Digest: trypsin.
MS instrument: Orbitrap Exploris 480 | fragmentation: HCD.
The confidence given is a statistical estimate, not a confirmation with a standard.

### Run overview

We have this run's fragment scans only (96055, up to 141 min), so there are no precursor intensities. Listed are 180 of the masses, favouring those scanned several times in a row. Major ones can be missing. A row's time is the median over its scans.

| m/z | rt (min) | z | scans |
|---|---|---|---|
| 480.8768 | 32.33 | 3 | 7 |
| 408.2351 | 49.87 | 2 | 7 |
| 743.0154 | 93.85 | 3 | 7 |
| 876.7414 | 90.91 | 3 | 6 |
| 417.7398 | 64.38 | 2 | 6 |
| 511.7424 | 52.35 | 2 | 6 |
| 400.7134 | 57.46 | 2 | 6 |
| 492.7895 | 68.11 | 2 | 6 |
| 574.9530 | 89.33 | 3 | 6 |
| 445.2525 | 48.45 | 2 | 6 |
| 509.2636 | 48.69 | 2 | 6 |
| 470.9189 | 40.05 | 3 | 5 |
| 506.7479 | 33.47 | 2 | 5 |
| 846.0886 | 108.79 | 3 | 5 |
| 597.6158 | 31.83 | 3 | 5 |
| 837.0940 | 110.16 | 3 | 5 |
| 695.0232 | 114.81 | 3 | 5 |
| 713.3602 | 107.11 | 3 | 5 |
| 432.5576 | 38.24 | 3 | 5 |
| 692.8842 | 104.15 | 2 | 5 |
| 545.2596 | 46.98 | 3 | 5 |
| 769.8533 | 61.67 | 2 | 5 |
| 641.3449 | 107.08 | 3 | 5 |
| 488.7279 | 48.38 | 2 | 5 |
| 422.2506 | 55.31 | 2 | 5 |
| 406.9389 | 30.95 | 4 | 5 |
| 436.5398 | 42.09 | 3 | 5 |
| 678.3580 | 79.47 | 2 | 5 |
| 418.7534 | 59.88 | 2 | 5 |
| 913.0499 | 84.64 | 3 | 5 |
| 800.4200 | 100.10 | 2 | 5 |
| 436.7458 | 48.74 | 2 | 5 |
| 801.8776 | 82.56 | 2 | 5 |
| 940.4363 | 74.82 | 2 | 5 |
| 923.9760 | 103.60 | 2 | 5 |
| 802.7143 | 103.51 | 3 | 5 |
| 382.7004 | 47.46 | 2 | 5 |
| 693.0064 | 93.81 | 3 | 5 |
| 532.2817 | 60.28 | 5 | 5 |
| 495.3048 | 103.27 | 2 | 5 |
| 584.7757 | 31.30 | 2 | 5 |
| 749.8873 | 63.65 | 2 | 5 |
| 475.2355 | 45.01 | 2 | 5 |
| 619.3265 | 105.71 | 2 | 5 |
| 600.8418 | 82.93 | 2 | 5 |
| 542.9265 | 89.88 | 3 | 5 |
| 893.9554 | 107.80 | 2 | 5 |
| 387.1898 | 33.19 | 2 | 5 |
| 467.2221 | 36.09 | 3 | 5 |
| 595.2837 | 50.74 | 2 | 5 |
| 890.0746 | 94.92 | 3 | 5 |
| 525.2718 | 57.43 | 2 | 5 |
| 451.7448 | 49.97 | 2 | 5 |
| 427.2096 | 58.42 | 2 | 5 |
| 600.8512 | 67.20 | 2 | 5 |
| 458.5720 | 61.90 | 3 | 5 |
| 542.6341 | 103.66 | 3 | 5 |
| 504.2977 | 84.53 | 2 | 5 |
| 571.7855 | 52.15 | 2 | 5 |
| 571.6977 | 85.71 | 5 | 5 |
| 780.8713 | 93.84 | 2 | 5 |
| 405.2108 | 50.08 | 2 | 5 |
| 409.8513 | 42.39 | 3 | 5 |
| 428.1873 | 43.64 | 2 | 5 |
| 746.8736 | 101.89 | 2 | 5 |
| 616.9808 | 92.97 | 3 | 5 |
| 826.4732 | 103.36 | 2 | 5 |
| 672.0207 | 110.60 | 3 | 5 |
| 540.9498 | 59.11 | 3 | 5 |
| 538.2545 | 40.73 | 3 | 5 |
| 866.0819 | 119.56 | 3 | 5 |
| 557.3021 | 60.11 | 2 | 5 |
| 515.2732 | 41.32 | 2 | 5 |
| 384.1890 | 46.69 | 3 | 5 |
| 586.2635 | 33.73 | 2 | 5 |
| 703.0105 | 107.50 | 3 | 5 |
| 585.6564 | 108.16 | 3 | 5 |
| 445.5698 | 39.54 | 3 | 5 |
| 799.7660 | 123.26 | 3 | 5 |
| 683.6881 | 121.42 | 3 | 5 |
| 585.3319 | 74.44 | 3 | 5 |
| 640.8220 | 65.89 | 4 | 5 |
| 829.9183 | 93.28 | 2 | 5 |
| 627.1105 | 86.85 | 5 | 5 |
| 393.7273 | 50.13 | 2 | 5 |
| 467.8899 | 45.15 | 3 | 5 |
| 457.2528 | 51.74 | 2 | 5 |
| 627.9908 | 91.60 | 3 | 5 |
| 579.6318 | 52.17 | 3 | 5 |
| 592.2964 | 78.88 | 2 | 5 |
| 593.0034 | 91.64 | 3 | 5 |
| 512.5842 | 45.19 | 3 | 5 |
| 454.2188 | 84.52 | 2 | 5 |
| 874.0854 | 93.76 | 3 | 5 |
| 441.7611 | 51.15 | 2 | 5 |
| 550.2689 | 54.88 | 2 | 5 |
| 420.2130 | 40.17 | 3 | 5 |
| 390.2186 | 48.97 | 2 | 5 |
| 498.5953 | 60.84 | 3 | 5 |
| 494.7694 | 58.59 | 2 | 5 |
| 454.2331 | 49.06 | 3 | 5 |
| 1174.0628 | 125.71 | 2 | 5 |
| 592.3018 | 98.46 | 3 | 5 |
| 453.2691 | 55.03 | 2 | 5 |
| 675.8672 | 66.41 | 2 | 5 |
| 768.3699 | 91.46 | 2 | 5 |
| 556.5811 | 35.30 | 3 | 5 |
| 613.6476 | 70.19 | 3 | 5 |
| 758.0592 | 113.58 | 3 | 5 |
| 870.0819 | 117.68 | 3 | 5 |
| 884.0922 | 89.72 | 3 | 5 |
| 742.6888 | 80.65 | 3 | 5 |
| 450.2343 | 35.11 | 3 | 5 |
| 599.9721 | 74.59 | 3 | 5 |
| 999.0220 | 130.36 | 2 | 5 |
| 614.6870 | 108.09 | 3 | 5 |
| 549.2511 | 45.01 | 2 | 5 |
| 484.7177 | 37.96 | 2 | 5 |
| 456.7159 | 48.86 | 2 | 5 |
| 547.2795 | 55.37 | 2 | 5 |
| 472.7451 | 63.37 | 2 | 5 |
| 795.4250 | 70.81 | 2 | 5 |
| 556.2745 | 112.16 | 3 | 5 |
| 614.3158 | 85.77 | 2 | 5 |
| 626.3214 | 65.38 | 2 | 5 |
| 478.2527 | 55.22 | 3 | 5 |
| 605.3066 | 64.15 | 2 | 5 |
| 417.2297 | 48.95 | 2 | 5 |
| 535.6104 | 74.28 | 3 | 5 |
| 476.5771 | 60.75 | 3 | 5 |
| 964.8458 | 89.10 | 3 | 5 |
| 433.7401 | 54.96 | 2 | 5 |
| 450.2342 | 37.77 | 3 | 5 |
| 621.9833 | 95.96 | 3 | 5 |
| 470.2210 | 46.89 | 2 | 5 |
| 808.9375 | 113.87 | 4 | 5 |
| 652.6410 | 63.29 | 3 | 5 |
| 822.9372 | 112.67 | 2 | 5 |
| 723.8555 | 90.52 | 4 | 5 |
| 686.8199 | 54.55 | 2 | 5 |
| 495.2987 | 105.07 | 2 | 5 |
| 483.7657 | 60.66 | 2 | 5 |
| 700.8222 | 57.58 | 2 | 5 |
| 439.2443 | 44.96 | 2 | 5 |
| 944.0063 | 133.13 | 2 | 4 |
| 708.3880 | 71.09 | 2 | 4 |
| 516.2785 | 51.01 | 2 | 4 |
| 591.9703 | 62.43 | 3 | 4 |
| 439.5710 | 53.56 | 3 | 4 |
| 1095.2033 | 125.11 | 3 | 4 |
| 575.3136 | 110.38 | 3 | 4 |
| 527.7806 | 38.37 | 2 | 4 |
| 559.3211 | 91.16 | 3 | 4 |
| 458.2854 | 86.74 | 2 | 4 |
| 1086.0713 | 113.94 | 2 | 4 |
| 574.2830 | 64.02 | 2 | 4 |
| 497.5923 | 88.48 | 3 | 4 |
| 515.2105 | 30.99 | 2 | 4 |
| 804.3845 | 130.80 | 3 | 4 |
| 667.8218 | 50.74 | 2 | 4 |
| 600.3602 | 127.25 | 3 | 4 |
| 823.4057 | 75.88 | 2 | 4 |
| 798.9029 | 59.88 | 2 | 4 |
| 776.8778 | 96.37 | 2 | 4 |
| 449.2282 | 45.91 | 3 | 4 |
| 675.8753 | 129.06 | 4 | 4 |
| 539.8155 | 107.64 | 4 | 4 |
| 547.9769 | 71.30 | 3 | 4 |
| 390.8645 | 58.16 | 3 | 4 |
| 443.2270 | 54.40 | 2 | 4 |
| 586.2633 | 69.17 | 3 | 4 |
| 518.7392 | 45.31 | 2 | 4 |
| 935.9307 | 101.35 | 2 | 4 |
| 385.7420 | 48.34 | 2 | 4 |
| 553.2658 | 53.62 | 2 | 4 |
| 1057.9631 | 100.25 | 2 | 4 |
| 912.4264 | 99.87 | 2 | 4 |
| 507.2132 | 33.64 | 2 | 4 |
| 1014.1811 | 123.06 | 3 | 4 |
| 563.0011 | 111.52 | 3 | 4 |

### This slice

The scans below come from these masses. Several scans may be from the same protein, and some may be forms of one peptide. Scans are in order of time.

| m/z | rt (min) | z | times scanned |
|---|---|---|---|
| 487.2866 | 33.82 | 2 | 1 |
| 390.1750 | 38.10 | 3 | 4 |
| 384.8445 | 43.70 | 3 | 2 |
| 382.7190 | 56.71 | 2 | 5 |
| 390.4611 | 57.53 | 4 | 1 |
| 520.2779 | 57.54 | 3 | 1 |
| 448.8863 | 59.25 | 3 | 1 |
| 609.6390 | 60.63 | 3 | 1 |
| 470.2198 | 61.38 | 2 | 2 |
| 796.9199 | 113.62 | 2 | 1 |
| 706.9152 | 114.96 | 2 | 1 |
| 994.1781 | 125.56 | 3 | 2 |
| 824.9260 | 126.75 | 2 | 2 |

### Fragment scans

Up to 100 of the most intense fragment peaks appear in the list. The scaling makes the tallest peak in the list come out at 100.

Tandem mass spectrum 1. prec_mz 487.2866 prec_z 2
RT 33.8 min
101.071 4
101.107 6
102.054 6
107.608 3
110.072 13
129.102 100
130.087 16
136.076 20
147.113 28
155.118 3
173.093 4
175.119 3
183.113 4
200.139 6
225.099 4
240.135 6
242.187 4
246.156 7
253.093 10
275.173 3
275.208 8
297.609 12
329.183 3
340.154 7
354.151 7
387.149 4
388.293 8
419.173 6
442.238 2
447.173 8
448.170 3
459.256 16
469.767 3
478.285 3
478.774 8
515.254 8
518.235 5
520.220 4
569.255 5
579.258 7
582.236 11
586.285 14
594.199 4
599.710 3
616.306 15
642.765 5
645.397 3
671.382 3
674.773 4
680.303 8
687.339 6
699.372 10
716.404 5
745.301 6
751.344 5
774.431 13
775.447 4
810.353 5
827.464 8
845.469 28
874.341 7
Ion assignments: {"y1": 147.113, "y2": 275.208, "y3": 388.293, "y7": 774.431, "y8": 845.469, "b2": 200.139, "b5": 515.254, "b6": 586.285, "b7": 699.372, "b8": 827.464, "y1-H2O": 129.102, "y1-NH3": 130.087, "b2-NH3": 183.113, "b3-NH3": 240.135, "b6-NH3": 569.255, "a1": 101.107, "precursor-H2O^2+": 478.285, "precursor-NH3^2+": 478.774, "int AGEE": 387.149, "imm E": 102.054}
Best hit: KAGEEAIKK
ID confidence: confident
Probably co-isolated: DHGHM(+15.99)LATGM(+15.99)EAR, 3+, precursor 486.54. Ions: y1 175.119, y2 246.156, b2 253.093, b4 447.173, y5 579.258, y6 680.303, y7 751.344

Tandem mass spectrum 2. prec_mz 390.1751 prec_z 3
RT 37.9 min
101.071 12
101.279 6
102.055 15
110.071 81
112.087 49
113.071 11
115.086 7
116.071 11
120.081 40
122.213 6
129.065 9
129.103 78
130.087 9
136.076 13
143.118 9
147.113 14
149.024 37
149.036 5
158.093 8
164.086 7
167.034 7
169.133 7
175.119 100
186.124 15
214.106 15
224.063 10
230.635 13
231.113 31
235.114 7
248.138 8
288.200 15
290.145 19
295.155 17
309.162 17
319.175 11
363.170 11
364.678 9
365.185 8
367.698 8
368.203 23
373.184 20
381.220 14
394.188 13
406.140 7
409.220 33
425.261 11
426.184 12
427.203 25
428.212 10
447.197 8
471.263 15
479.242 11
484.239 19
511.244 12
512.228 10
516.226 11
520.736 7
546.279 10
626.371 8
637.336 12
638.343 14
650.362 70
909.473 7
Ion assignments: {"y1": 175.119, "y3": 409.220, "y4": 546.279, "y5^2+": 309.162, "y7^2+": 447.197, "y8^2+": 520.736, "y1-NH3": 158.093, "y6-H2O^2+": 364.678, "b3-NH3": 406.140, "a1": 101.071, "a2": 248.138, "imm E": 102.055, "imm H": 110.071, "imm R-NH3": 112.087, "imm F": 120.081, "imm Y": 136.076}
Best hit: QFM(+15.99)EAHYAR
ID confidence: fairly confident

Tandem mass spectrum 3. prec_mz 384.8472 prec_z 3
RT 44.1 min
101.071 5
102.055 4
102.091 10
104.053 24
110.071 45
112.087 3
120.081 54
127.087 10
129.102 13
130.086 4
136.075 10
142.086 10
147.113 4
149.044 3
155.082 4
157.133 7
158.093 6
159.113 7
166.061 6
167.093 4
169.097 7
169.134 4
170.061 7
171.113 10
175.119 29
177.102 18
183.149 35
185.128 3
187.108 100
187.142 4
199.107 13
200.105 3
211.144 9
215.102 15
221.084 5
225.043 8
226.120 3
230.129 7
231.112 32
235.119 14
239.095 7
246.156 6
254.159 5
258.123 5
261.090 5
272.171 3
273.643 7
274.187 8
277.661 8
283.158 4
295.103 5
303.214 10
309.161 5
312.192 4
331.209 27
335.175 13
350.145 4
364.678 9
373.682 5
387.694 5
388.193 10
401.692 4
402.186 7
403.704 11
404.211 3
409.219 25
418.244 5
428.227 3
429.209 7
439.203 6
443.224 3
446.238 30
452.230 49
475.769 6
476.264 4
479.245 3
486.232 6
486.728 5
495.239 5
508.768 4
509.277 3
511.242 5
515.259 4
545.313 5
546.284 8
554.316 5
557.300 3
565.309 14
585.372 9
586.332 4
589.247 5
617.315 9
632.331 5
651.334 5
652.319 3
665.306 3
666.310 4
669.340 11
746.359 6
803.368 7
Against scan 2, the neutral mass is about 15.98 Da lighter. Shared peaks include that scan's y1, y3 and y5^2+. Moved by the same mass, divided by the ion's charge: that scan's y7^2+ to 439.203.
Ion assignments: {"y1": 175.119, "y2": 246.156, "y3": 409.219, "y4^2+": 273.643, "y5": 617.315, "y5^2+": 309.161, "y6": 746.359, "y6^2+": 373.682, "y7^2+": 439.203, "y1-NH3": 158.093, "y6-H2O^2+": 364.678, "b2-H2O": 258.123, "b5-H2O": 589.247, "a1": 101.071, "imm E": 102.055, "imm M": 104.053, "imm H": 110.071, "imm R-NH3": 112.087, "imm F": 120.081, "imm Y": 136.075}
Best hit: QFMEAHYAR
ID confidence: confident

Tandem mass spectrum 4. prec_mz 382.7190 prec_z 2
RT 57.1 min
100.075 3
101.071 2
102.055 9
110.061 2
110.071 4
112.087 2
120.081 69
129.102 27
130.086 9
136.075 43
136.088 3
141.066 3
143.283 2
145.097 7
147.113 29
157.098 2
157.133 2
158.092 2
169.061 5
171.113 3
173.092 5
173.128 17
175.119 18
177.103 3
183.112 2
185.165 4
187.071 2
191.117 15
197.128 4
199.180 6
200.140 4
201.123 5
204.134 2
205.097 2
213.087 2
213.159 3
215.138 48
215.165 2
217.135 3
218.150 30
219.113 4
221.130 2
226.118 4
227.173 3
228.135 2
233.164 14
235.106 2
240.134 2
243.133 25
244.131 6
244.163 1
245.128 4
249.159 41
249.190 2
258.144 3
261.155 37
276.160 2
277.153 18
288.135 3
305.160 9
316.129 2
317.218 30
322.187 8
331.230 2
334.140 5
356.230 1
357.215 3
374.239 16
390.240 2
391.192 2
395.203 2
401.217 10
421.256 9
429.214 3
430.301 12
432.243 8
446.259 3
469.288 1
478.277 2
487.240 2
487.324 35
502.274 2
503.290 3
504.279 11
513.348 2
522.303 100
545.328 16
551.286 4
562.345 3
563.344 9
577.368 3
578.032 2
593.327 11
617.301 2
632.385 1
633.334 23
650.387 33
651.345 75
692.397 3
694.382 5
Ion assignments: {"y1": 147.113, "y2": 204.134, "y3": 261.155, "y4": 374.239, "b2": 171.113, "b3": 228.135, "b5": 504.279, "y1-H2O": 129.102, "y1-NH3": 130.086, "y3-NH3": 244.131, "y4-H2O": 356.230, "y4-NH3": 357.215, "a3": 200.140, "imm Y": 136.075}
Best hit: GIGYIGGK
ID confidence: leaning
Next best: EGFIVAK at M+1 - doubtful; IGGYIGGK - doubtful

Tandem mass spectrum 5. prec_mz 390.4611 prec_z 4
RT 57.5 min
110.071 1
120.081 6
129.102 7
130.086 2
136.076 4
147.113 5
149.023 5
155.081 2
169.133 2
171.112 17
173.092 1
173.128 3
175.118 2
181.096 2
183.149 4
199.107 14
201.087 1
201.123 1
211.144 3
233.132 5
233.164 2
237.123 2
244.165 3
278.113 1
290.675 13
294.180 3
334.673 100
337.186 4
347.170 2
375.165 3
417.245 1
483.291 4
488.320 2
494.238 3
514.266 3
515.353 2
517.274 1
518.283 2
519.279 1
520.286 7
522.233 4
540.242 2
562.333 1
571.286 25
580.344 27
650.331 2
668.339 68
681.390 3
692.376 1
Ion assignments: {"y1": 175.118, "y3": 417.245, "b2": 173.092, "y8-H2O^2+": 514.266, "b2-H2O": 155.081, "imm H": 110.071, "imm F": 120.081}
Best hit: TAEVLKEHSFLER
ID confidence: fairly confident

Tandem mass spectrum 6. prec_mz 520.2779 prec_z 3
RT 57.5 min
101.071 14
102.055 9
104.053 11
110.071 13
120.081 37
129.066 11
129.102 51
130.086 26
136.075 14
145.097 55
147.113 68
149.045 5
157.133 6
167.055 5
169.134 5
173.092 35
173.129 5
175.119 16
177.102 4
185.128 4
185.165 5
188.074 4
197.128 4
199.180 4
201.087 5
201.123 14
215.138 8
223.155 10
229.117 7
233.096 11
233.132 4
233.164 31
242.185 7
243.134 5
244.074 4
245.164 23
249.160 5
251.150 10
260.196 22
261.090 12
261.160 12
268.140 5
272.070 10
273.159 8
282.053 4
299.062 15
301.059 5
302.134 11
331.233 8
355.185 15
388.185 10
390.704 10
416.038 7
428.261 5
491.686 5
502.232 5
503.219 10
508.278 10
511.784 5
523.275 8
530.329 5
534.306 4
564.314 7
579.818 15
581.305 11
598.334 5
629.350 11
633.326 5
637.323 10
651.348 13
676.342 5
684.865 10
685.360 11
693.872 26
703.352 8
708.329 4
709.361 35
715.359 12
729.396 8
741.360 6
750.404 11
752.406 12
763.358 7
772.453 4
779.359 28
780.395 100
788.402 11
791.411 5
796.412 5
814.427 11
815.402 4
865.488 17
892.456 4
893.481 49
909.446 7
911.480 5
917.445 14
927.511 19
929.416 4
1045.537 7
Ion assignments: {"y1": 175.119, "y4": 564.314, "y5": 651.348, "y6": 788.402, "y7": 917.445, "y8": 1045.537, "y8^2+": 523.275, "y9^2+": 579.818, "y10^2+": 629.350, "y11^2+": 693.872, "y12^2+": 729.396, "b2": 173.092, "b3": 302.134, "y11-H2O^2+": 684.865, "y11-NH3^2+": 685.360, "a2": 145.097, "imm E": 102.055, "imm H": 110.071, "imm F": 120.081}
Best hit: TAEVLKEHSFLER
ID confidence: confident

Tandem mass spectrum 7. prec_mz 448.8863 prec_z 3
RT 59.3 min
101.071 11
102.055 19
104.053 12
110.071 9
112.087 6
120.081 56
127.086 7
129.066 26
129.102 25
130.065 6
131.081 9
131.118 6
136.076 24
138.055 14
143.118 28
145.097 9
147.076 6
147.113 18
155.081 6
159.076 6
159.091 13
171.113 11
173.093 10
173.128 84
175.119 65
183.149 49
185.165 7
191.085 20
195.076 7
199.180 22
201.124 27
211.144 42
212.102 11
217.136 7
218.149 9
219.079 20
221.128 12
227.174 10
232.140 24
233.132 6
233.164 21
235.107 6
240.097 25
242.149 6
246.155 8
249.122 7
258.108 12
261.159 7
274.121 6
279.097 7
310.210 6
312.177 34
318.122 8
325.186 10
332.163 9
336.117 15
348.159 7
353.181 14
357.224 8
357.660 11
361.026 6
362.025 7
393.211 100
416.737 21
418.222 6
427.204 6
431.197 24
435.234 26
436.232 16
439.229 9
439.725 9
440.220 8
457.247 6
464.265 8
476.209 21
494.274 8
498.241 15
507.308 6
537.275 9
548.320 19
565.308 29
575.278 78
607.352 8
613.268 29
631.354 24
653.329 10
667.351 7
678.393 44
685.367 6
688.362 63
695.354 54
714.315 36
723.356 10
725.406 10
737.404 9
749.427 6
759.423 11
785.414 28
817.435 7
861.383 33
Ion assignments: {"y1": 175.119, "y2": 312.177, "y3": 427.204, "y4": 498.241, "y5": 613.268, "y6": 714.315, "y6^2+": 357.660, "y7": 861.383, "y7^2+": 431.197, "b2": 258.108, "b2-H2O": 240.097, "b3-H2O": 353.181, "a1": 102.055, "imm Q": 101.071, "imm H": 110.071, "imm R-NH3": 112.087, "imm F": 120.081}
Best hit: EQIIFTDADHR
ID confidence: fairly confident
Probably co-isolated: LPIVEDGR, 2+, precursor 449.75. Ions: b2 211.144, y2 232.140, y4 476.209, y5 575.278, y6 688.362, y7 785.414

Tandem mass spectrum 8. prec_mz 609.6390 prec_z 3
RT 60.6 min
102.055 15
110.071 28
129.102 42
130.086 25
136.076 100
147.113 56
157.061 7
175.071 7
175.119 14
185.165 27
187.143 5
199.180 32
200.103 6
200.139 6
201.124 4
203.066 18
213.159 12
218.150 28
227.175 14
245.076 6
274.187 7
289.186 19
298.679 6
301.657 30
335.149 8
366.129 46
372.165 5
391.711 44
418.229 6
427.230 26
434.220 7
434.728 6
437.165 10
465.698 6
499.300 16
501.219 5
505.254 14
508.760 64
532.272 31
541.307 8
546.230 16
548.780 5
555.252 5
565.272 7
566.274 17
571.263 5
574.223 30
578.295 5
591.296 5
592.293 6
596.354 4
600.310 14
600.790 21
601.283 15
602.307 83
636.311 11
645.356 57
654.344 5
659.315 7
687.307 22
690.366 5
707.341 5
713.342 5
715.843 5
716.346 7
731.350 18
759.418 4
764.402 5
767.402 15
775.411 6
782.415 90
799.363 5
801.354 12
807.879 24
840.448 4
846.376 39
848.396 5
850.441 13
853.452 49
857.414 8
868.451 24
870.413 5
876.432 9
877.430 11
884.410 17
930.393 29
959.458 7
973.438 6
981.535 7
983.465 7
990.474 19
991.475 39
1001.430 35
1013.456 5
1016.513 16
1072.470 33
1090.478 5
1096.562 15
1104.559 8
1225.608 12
Ion assignments: {"y1": 175.119, "y2": 335.149, "y3": 434.220, "y4": 505.254, "y5": 602.307, "y5^2+": 301.657, "y6": 731.350, "y7": 846.376, "y8": 959.458, "y14^2+": 807.879, "y15^2+": 857.414, "b2": 213.159, "b5": 541.307, "b7": 767.402, "b8": 868.451, "b8^2+": 434.728, "b9": 981.535, "b10": 1096.562, "b10^2+": 548.780, "b11": 1225.608, "y6-H2O": 713.342, "y14-NH3^2+": 799.363, "b8-H2O": 850.441, "a2": 185.165, "imm E": 102.055}
Best hit: IVGRDPETLDEPAVC(+57.02)R
ID confidence: confident
Probably co-isolated: ILNGEVTDEVK, 2+, precursor 608.83. Ions: y1 147.113, b2 227.175, y5 591.296, y6 690.366, y8 876.432, y9 990.474

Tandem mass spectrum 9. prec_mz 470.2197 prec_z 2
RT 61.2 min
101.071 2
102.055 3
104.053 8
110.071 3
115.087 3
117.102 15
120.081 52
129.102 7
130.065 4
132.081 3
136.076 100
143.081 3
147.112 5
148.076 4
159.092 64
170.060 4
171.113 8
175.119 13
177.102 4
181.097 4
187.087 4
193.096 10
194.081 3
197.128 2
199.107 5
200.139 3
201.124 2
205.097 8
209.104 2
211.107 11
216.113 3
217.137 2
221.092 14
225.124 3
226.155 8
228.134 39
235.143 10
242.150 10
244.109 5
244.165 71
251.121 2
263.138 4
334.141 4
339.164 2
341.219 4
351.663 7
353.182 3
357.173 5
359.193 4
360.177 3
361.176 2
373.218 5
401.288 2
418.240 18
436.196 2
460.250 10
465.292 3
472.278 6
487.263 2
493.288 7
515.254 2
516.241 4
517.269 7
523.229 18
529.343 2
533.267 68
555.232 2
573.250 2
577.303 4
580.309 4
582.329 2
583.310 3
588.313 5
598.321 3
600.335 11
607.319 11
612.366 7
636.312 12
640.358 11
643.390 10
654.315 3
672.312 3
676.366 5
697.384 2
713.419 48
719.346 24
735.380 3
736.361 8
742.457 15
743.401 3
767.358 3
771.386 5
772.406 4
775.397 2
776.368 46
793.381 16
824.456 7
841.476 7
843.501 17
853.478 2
Ion assignments: {"y1": 175.119, "y5": 533.267, "y6": 719.346, "y6^2+": 360.177, "y7": 776.368, "b2": 221.092, "y5-H2O": 515.254, "y5-NH3": 516.241, "y6-NH3^2+": 351.663, "a2": 193.096, "imm E": 102.055, "imm Y": 136.076, "imm W": 159.092}
Best hit: YGWGEATR
ID confidence: fairly confident
Probably co-isolated: FGEFSPTR, 2+, precursor 470.73. Ions: b2 205.097, b3 334.141, y3 373.218, y4 460.250, y5 607.319, y6 736.361, y7 793.381

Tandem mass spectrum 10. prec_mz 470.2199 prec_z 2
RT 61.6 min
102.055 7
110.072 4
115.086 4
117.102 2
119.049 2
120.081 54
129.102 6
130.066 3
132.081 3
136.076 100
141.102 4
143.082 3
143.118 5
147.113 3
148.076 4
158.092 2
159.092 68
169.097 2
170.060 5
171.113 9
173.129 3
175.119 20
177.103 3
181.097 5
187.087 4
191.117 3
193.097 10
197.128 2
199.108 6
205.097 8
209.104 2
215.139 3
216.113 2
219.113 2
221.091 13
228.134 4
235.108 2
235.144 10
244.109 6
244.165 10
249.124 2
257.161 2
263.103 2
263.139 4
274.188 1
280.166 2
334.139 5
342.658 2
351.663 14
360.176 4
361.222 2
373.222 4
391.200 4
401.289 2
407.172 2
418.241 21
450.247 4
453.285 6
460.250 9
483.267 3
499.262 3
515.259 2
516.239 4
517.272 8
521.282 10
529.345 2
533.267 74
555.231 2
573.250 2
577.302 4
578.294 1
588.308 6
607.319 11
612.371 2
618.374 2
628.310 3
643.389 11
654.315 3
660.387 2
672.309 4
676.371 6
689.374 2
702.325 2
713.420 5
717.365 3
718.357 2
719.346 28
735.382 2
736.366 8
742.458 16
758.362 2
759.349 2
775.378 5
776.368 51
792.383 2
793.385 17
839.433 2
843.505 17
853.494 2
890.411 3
Same precursor as scan 9 and at about the same time. Shared peaks include scan 9's b2, y1, y5, y6, y6^2+ and y7.
Ion assignments: {"y1": 175.119, "y5": 533.267, "y6": 719.346, "y6^2+": 360.176, "y7": 776.368, "b2": 221.091, "b3": 407.172, "y1-NH3": 158.092, "y5-H2O": 515.259, "y5-NH3": 516.239, "y6-NH3": 702.325, "y6-NH3^2+": 351.663, "y7-H2O": 758.362, "a2": 193.097, "int GW-CO": 216.113, "int GW": 244.109, "imm E": 102.055, "imm Y": 136.076, "imm W": 159.092}
Best hit: YGWGEATR
ID confidence: leaning
Probably co-isolated: VYVSVM(+15.99)PK, 2+, precursor 469.76. Ions: y1 147.113, y2 244.165, b2 263.139, y3 391.200, y5 577.302, y6 676.371, y7 839.433

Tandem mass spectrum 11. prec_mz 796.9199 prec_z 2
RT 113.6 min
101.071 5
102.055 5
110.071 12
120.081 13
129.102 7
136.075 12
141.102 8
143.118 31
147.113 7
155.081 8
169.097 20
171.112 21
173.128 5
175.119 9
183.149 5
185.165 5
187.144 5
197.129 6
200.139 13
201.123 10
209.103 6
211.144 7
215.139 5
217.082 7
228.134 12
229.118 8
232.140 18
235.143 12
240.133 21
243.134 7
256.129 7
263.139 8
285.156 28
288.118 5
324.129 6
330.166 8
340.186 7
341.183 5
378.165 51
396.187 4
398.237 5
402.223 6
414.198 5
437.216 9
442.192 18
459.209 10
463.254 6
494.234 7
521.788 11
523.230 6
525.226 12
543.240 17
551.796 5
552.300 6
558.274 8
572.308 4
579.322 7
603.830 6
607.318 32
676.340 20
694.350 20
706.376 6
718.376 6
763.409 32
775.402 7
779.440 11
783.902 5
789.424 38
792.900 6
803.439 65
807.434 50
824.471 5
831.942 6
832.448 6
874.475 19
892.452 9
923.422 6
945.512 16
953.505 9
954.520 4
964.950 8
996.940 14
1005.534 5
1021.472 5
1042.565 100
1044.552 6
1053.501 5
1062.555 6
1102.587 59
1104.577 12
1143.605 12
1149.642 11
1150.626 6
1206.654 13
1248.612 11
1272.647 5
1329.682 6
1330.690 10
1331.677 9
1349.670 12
Ion assignments: {"y1": 175.119, "y7": 763.409, "y8": 892.452, "y9": 1005.534, "y10": 1102.587, "y10^2+": 551.796, "y12": 1330.690, "b2": 263.139, "b3": 378.165, "b12": 1331.677, "a2": 235.143, "imm E": 102.055, "imm F": 120.081, "imm Y": 136.075, "y10^2+ isotope": 552.300}
Best hit: VYDLPIEPGTVFSR
ID confidence: confident
Probably co-isolated: HADIGISLPGTGETPAAPVFIDGR, 3+, precursor 797.75. Ions: b2 209.103, y2 232.140, b3 324.129, b4 437.216, b5 494.234, b6 607.318, b7 694.350, y7 803.439, b8 807.434, y8 874.475, y9 945.512, y10 1042.565, b11 1062.555, b13 1248.612, y13 1329.682, b14 1349.670

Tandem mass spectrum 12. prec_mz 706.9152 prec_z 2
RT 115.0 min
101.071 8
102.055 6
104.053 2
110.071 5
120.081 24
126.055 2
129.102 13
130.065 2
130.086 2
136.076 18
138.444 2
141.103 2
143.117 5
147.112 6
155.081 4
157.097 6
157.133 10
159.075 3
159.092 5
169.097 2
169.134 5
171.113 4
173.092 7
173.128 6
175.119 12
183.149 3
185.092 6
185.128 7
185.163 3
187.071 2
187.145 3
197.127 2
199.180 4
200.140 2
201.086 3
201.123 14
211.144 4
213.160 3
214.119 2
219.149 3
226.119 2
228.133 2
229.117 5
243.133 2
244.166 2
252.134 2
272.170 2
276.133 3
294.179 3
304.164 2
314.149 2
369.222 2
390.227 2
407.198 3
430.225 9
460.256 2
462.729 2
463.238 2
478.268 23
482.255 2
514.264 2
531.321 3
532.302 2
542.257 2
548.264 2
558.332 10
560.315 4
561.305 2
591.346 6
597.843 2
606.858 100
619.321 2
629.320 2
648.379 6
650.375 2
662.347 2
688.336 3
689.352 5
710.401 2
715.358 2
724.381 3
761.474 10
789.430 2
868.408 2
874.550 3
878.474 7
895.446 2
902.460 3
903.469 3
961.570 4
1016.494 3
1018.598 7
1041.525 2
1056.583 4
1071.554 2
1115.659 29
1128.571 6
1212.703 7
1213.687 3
Ion assignments: {"y1": 175.119, "y5": 648.379, "y6": 761.474, "y7": 874.550, "y8": 961.570, "y9": 1018.598, "y10": 1115.659, "y10^2+": 558.332, "y11": 1212.703, "y11^2+": 606.858, "y12^2+": 650.375, "b2": 201.123, "y11-H2O^2+": 597.843, "a2": 173.128, "int PG": 155.081, "int SP-CO": 157.097, "int SP": 185.092, "int NL-CO": 200.140, "int VN": 214.119, "int NL": 228.133, "int PPG": 252.134, "imm F": 120.081}
Best hit: ISPPGSIIFVNLR
ID confidence: confident

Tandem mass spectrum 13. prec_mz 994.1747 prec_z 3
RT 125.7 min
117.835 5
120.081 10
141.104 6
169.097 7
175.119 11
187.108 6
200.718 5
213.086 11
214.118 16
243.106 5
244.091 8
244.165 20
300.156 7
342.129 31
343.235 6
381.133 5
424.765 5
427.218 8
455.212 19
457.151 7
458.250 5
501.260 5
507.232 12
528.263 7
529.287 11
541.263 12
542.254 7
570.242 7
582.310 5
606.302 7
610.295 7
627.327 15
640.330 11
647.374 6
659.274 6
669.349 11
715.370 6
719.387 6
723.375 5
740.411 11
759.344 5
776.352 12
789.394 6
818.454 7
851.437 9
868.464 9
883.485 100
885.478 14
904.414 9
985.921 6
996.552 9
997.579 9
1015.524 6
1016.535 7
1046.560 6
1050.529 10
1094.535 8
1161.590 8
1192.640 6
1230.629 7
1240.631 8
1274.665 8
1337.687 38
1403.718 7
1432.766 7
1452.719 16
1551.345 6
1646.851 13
Ion assignments: {"y2": 244.165, "y3": 343.235, "y9": 883.485, "y12": 1240.631, "y13": 1337.687, "y13^2+": 669.349, "y14": 1452.719, "b2": 214.118, "b5": 627.327, "b6": 740.411, "b7": 868.464, "b8": 1015.524, "b11": 1230.629, "b5-NH3": 610.295, "b6-NH3": 723.375, "b7-NH3": 851.437, "int PA": 169.097, "int SV": 187.108, "int DP": 213.086, "int GNA": 243.106, "int ALD": 300.156, "int PDE": 342.129, "int PDEL": 455.212, "int PASVAD": 541.263, "imm F": 120.081}
Best hit: VNLNWLQFGTGNALDPDELPASVADVPK
ID confidence: fairly confident

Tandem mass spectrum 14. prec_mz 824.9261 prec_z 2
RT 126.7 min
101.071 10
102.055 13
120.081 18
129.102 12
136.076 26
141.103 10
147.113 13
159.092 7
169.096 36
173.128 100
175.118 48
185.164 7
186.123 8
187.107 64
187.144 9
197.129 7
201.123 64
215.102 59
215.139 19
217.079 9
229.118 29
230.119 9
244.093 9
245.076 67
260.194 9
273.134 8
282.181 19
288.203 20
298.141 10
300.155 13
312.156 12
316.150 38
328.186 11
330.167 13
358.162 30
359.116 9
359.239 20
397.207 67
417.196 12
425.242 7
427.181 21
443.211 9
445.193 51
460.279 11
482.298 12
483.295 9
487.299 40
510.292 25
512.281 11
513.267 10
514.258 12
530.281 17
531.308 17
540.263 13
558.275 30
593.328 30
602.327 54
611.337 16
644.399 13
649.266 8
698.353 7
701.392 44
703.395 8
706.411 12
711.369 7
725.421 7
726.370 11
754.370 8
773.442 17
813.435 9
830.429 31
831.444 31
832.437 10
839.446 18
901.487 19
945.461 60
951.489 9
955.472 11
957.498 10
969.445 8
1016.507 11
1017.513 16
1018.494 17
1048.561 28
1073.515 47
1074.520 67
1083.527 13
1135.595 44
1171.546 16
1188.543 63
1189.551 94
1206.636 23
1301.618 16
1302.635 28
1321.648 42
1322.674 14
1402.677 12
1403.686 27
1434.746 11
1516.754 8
Ion assignments: {"y1": 147.113, "y2": 260.194, "y4": 460.279, "y5": 531.308, "y6": 644.399, "y7": 773.442, "y8": 901.487, "y9": 1048.561, "y10": 1135.595, "y11": 1206.636, "y12": 1321.648, "y13": 1434.746, "b2": 215.102, "b3": 328.186, "b4": 443.211, "b5": 514.258, "b11": 1189.551, "y1-H2O": 129.102, "b11-H2O": 1171.546, "a2": 187.107, "int LDA": 300.155, "imm Q": 101.071, "imm E": 102.055, "imm F": 120.081}
Best hit: DVLDASFQELAAELK
ID confidence: confident

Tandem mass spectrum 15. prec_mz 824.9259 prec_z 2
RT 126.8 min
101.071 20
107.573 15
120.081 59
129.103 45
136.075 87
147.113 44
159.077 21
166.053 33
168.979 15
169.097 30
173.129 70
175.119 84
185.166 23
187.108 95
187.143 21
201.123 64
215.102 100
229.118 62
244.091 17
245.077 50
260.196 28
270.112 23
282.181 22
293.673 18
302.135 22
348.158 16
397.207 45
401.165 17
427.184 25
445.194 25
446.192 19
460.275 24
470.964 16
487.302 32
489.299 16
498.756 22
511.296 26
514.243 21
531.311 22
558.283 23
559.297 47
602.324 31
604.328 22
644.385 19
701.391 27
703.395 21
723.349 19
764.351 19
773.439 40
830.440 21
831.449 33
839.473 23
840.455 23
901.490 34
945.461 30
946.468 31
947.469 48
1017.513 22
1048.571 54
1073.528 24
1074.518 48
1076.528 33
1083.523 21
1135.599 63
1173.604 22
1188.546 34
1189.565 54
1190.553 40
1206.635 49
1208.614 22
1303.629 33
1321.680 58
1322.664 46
The same precursor as scan 14 and at about the same time. The peaks in common include that scan's y2, y4, y5, y7, y8, y9, y10 and y11.
Ion assignments: {"y1": 147.113, "y2": 260.196, "y4": 460.275, "y5": 531.311, "y7": 773.439, "y8": 901.490, "y9": 1048.571, "y10": 1135.599, "y11": 1206.635, "b2": 215.102, "b5": 514.243, "b11": 1189.565, "y1-H2O": 129.103, "y10-H2O^2+": 559.297, "a2": 187.108, "imm Q": 101.071, "imm F": 120.081}
Best hit: DVLDASFQELAAELK
ID confidence: confident

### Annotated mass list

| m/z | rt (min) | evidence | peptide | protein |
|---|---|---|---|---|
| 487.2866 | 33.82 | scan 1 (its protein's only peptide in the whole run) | KAGEEAIKK | Universal stress protein family (Q72H03) (rests on one peptide) |
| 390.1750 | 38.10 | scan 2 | QFM(+15.99)EAHYAR | DUF1579 domain-containing protein (Q1MJQ8) |
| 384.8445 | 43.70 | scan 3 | QFMEAHYAR | DUF1579 domain-containing protein (Q1MJQ8) |
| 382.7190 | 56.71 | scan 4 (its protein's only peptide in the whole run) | GIGYIGGK (uncertain) | Restriction endonuclease subunit S (A0AAW4Z2L5), if the peptide is right (rests on one peptide) |
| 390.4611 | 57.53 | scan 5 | TAEVLKEHSFLER | DUF1579 domain-containing protein (Q1MJQ8) |
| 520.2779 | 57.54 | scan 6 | TAEVLKEHSFLER | DUF1579 domain-containing protein (Q1MJQ8) |
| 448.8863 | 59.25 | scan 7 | EQIIFTDADHR | DUF1579 domain-containing protein (Q1MJQ8) |
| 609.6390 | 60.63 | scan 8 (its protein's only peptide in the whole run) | IVGRDPETLDEPAVC(+57.02)R | cobD (rests on one peptide) |
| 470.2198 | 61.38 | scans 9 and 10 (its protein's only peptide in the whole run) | YGWGEATR | Glycosyltransferase subfamily 4-like N-terminal domain-containing protein (A0A2K3CU57) (rests on one peptide) |
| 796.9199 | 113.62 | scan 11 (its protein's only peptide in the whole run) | VYDLPIEPGTVFSR | Uncharacterized protein (Q1M5E1) (rests on one peptide) |
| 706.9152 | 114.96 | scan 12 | ISPPGSIIFVNLR | HTH cro/C1-type domain-containing protein (Q1MK93) |
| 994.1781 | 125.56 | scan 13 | VNLNWLQFGTGNALDPDELPASVADVPK | HTH cro/C1-type domain-containing protein (Q1MK93) |
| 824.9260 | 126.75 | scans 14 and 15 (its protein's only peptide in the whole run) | DVLDASFQELAAELK | rnpA (rests on one peptide) |

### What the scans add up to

- Scans 2, 3, 5, 6 and 7: 3 peptides of DUF1579 domain-containing protein (RL1305, Q1MJQ8, Rhizobium johnstonii). These scans cover residues 3-15, 119-129 and 144-152 of its 154 residues.
- Scans 12 and 13: 2 peptides of HTH cro/C1-type domain-containing protein (RL1116, Q1MK93, Rhizobium johnstonii). These scans cover residues 67-94 and 141-153 of its 215 residues.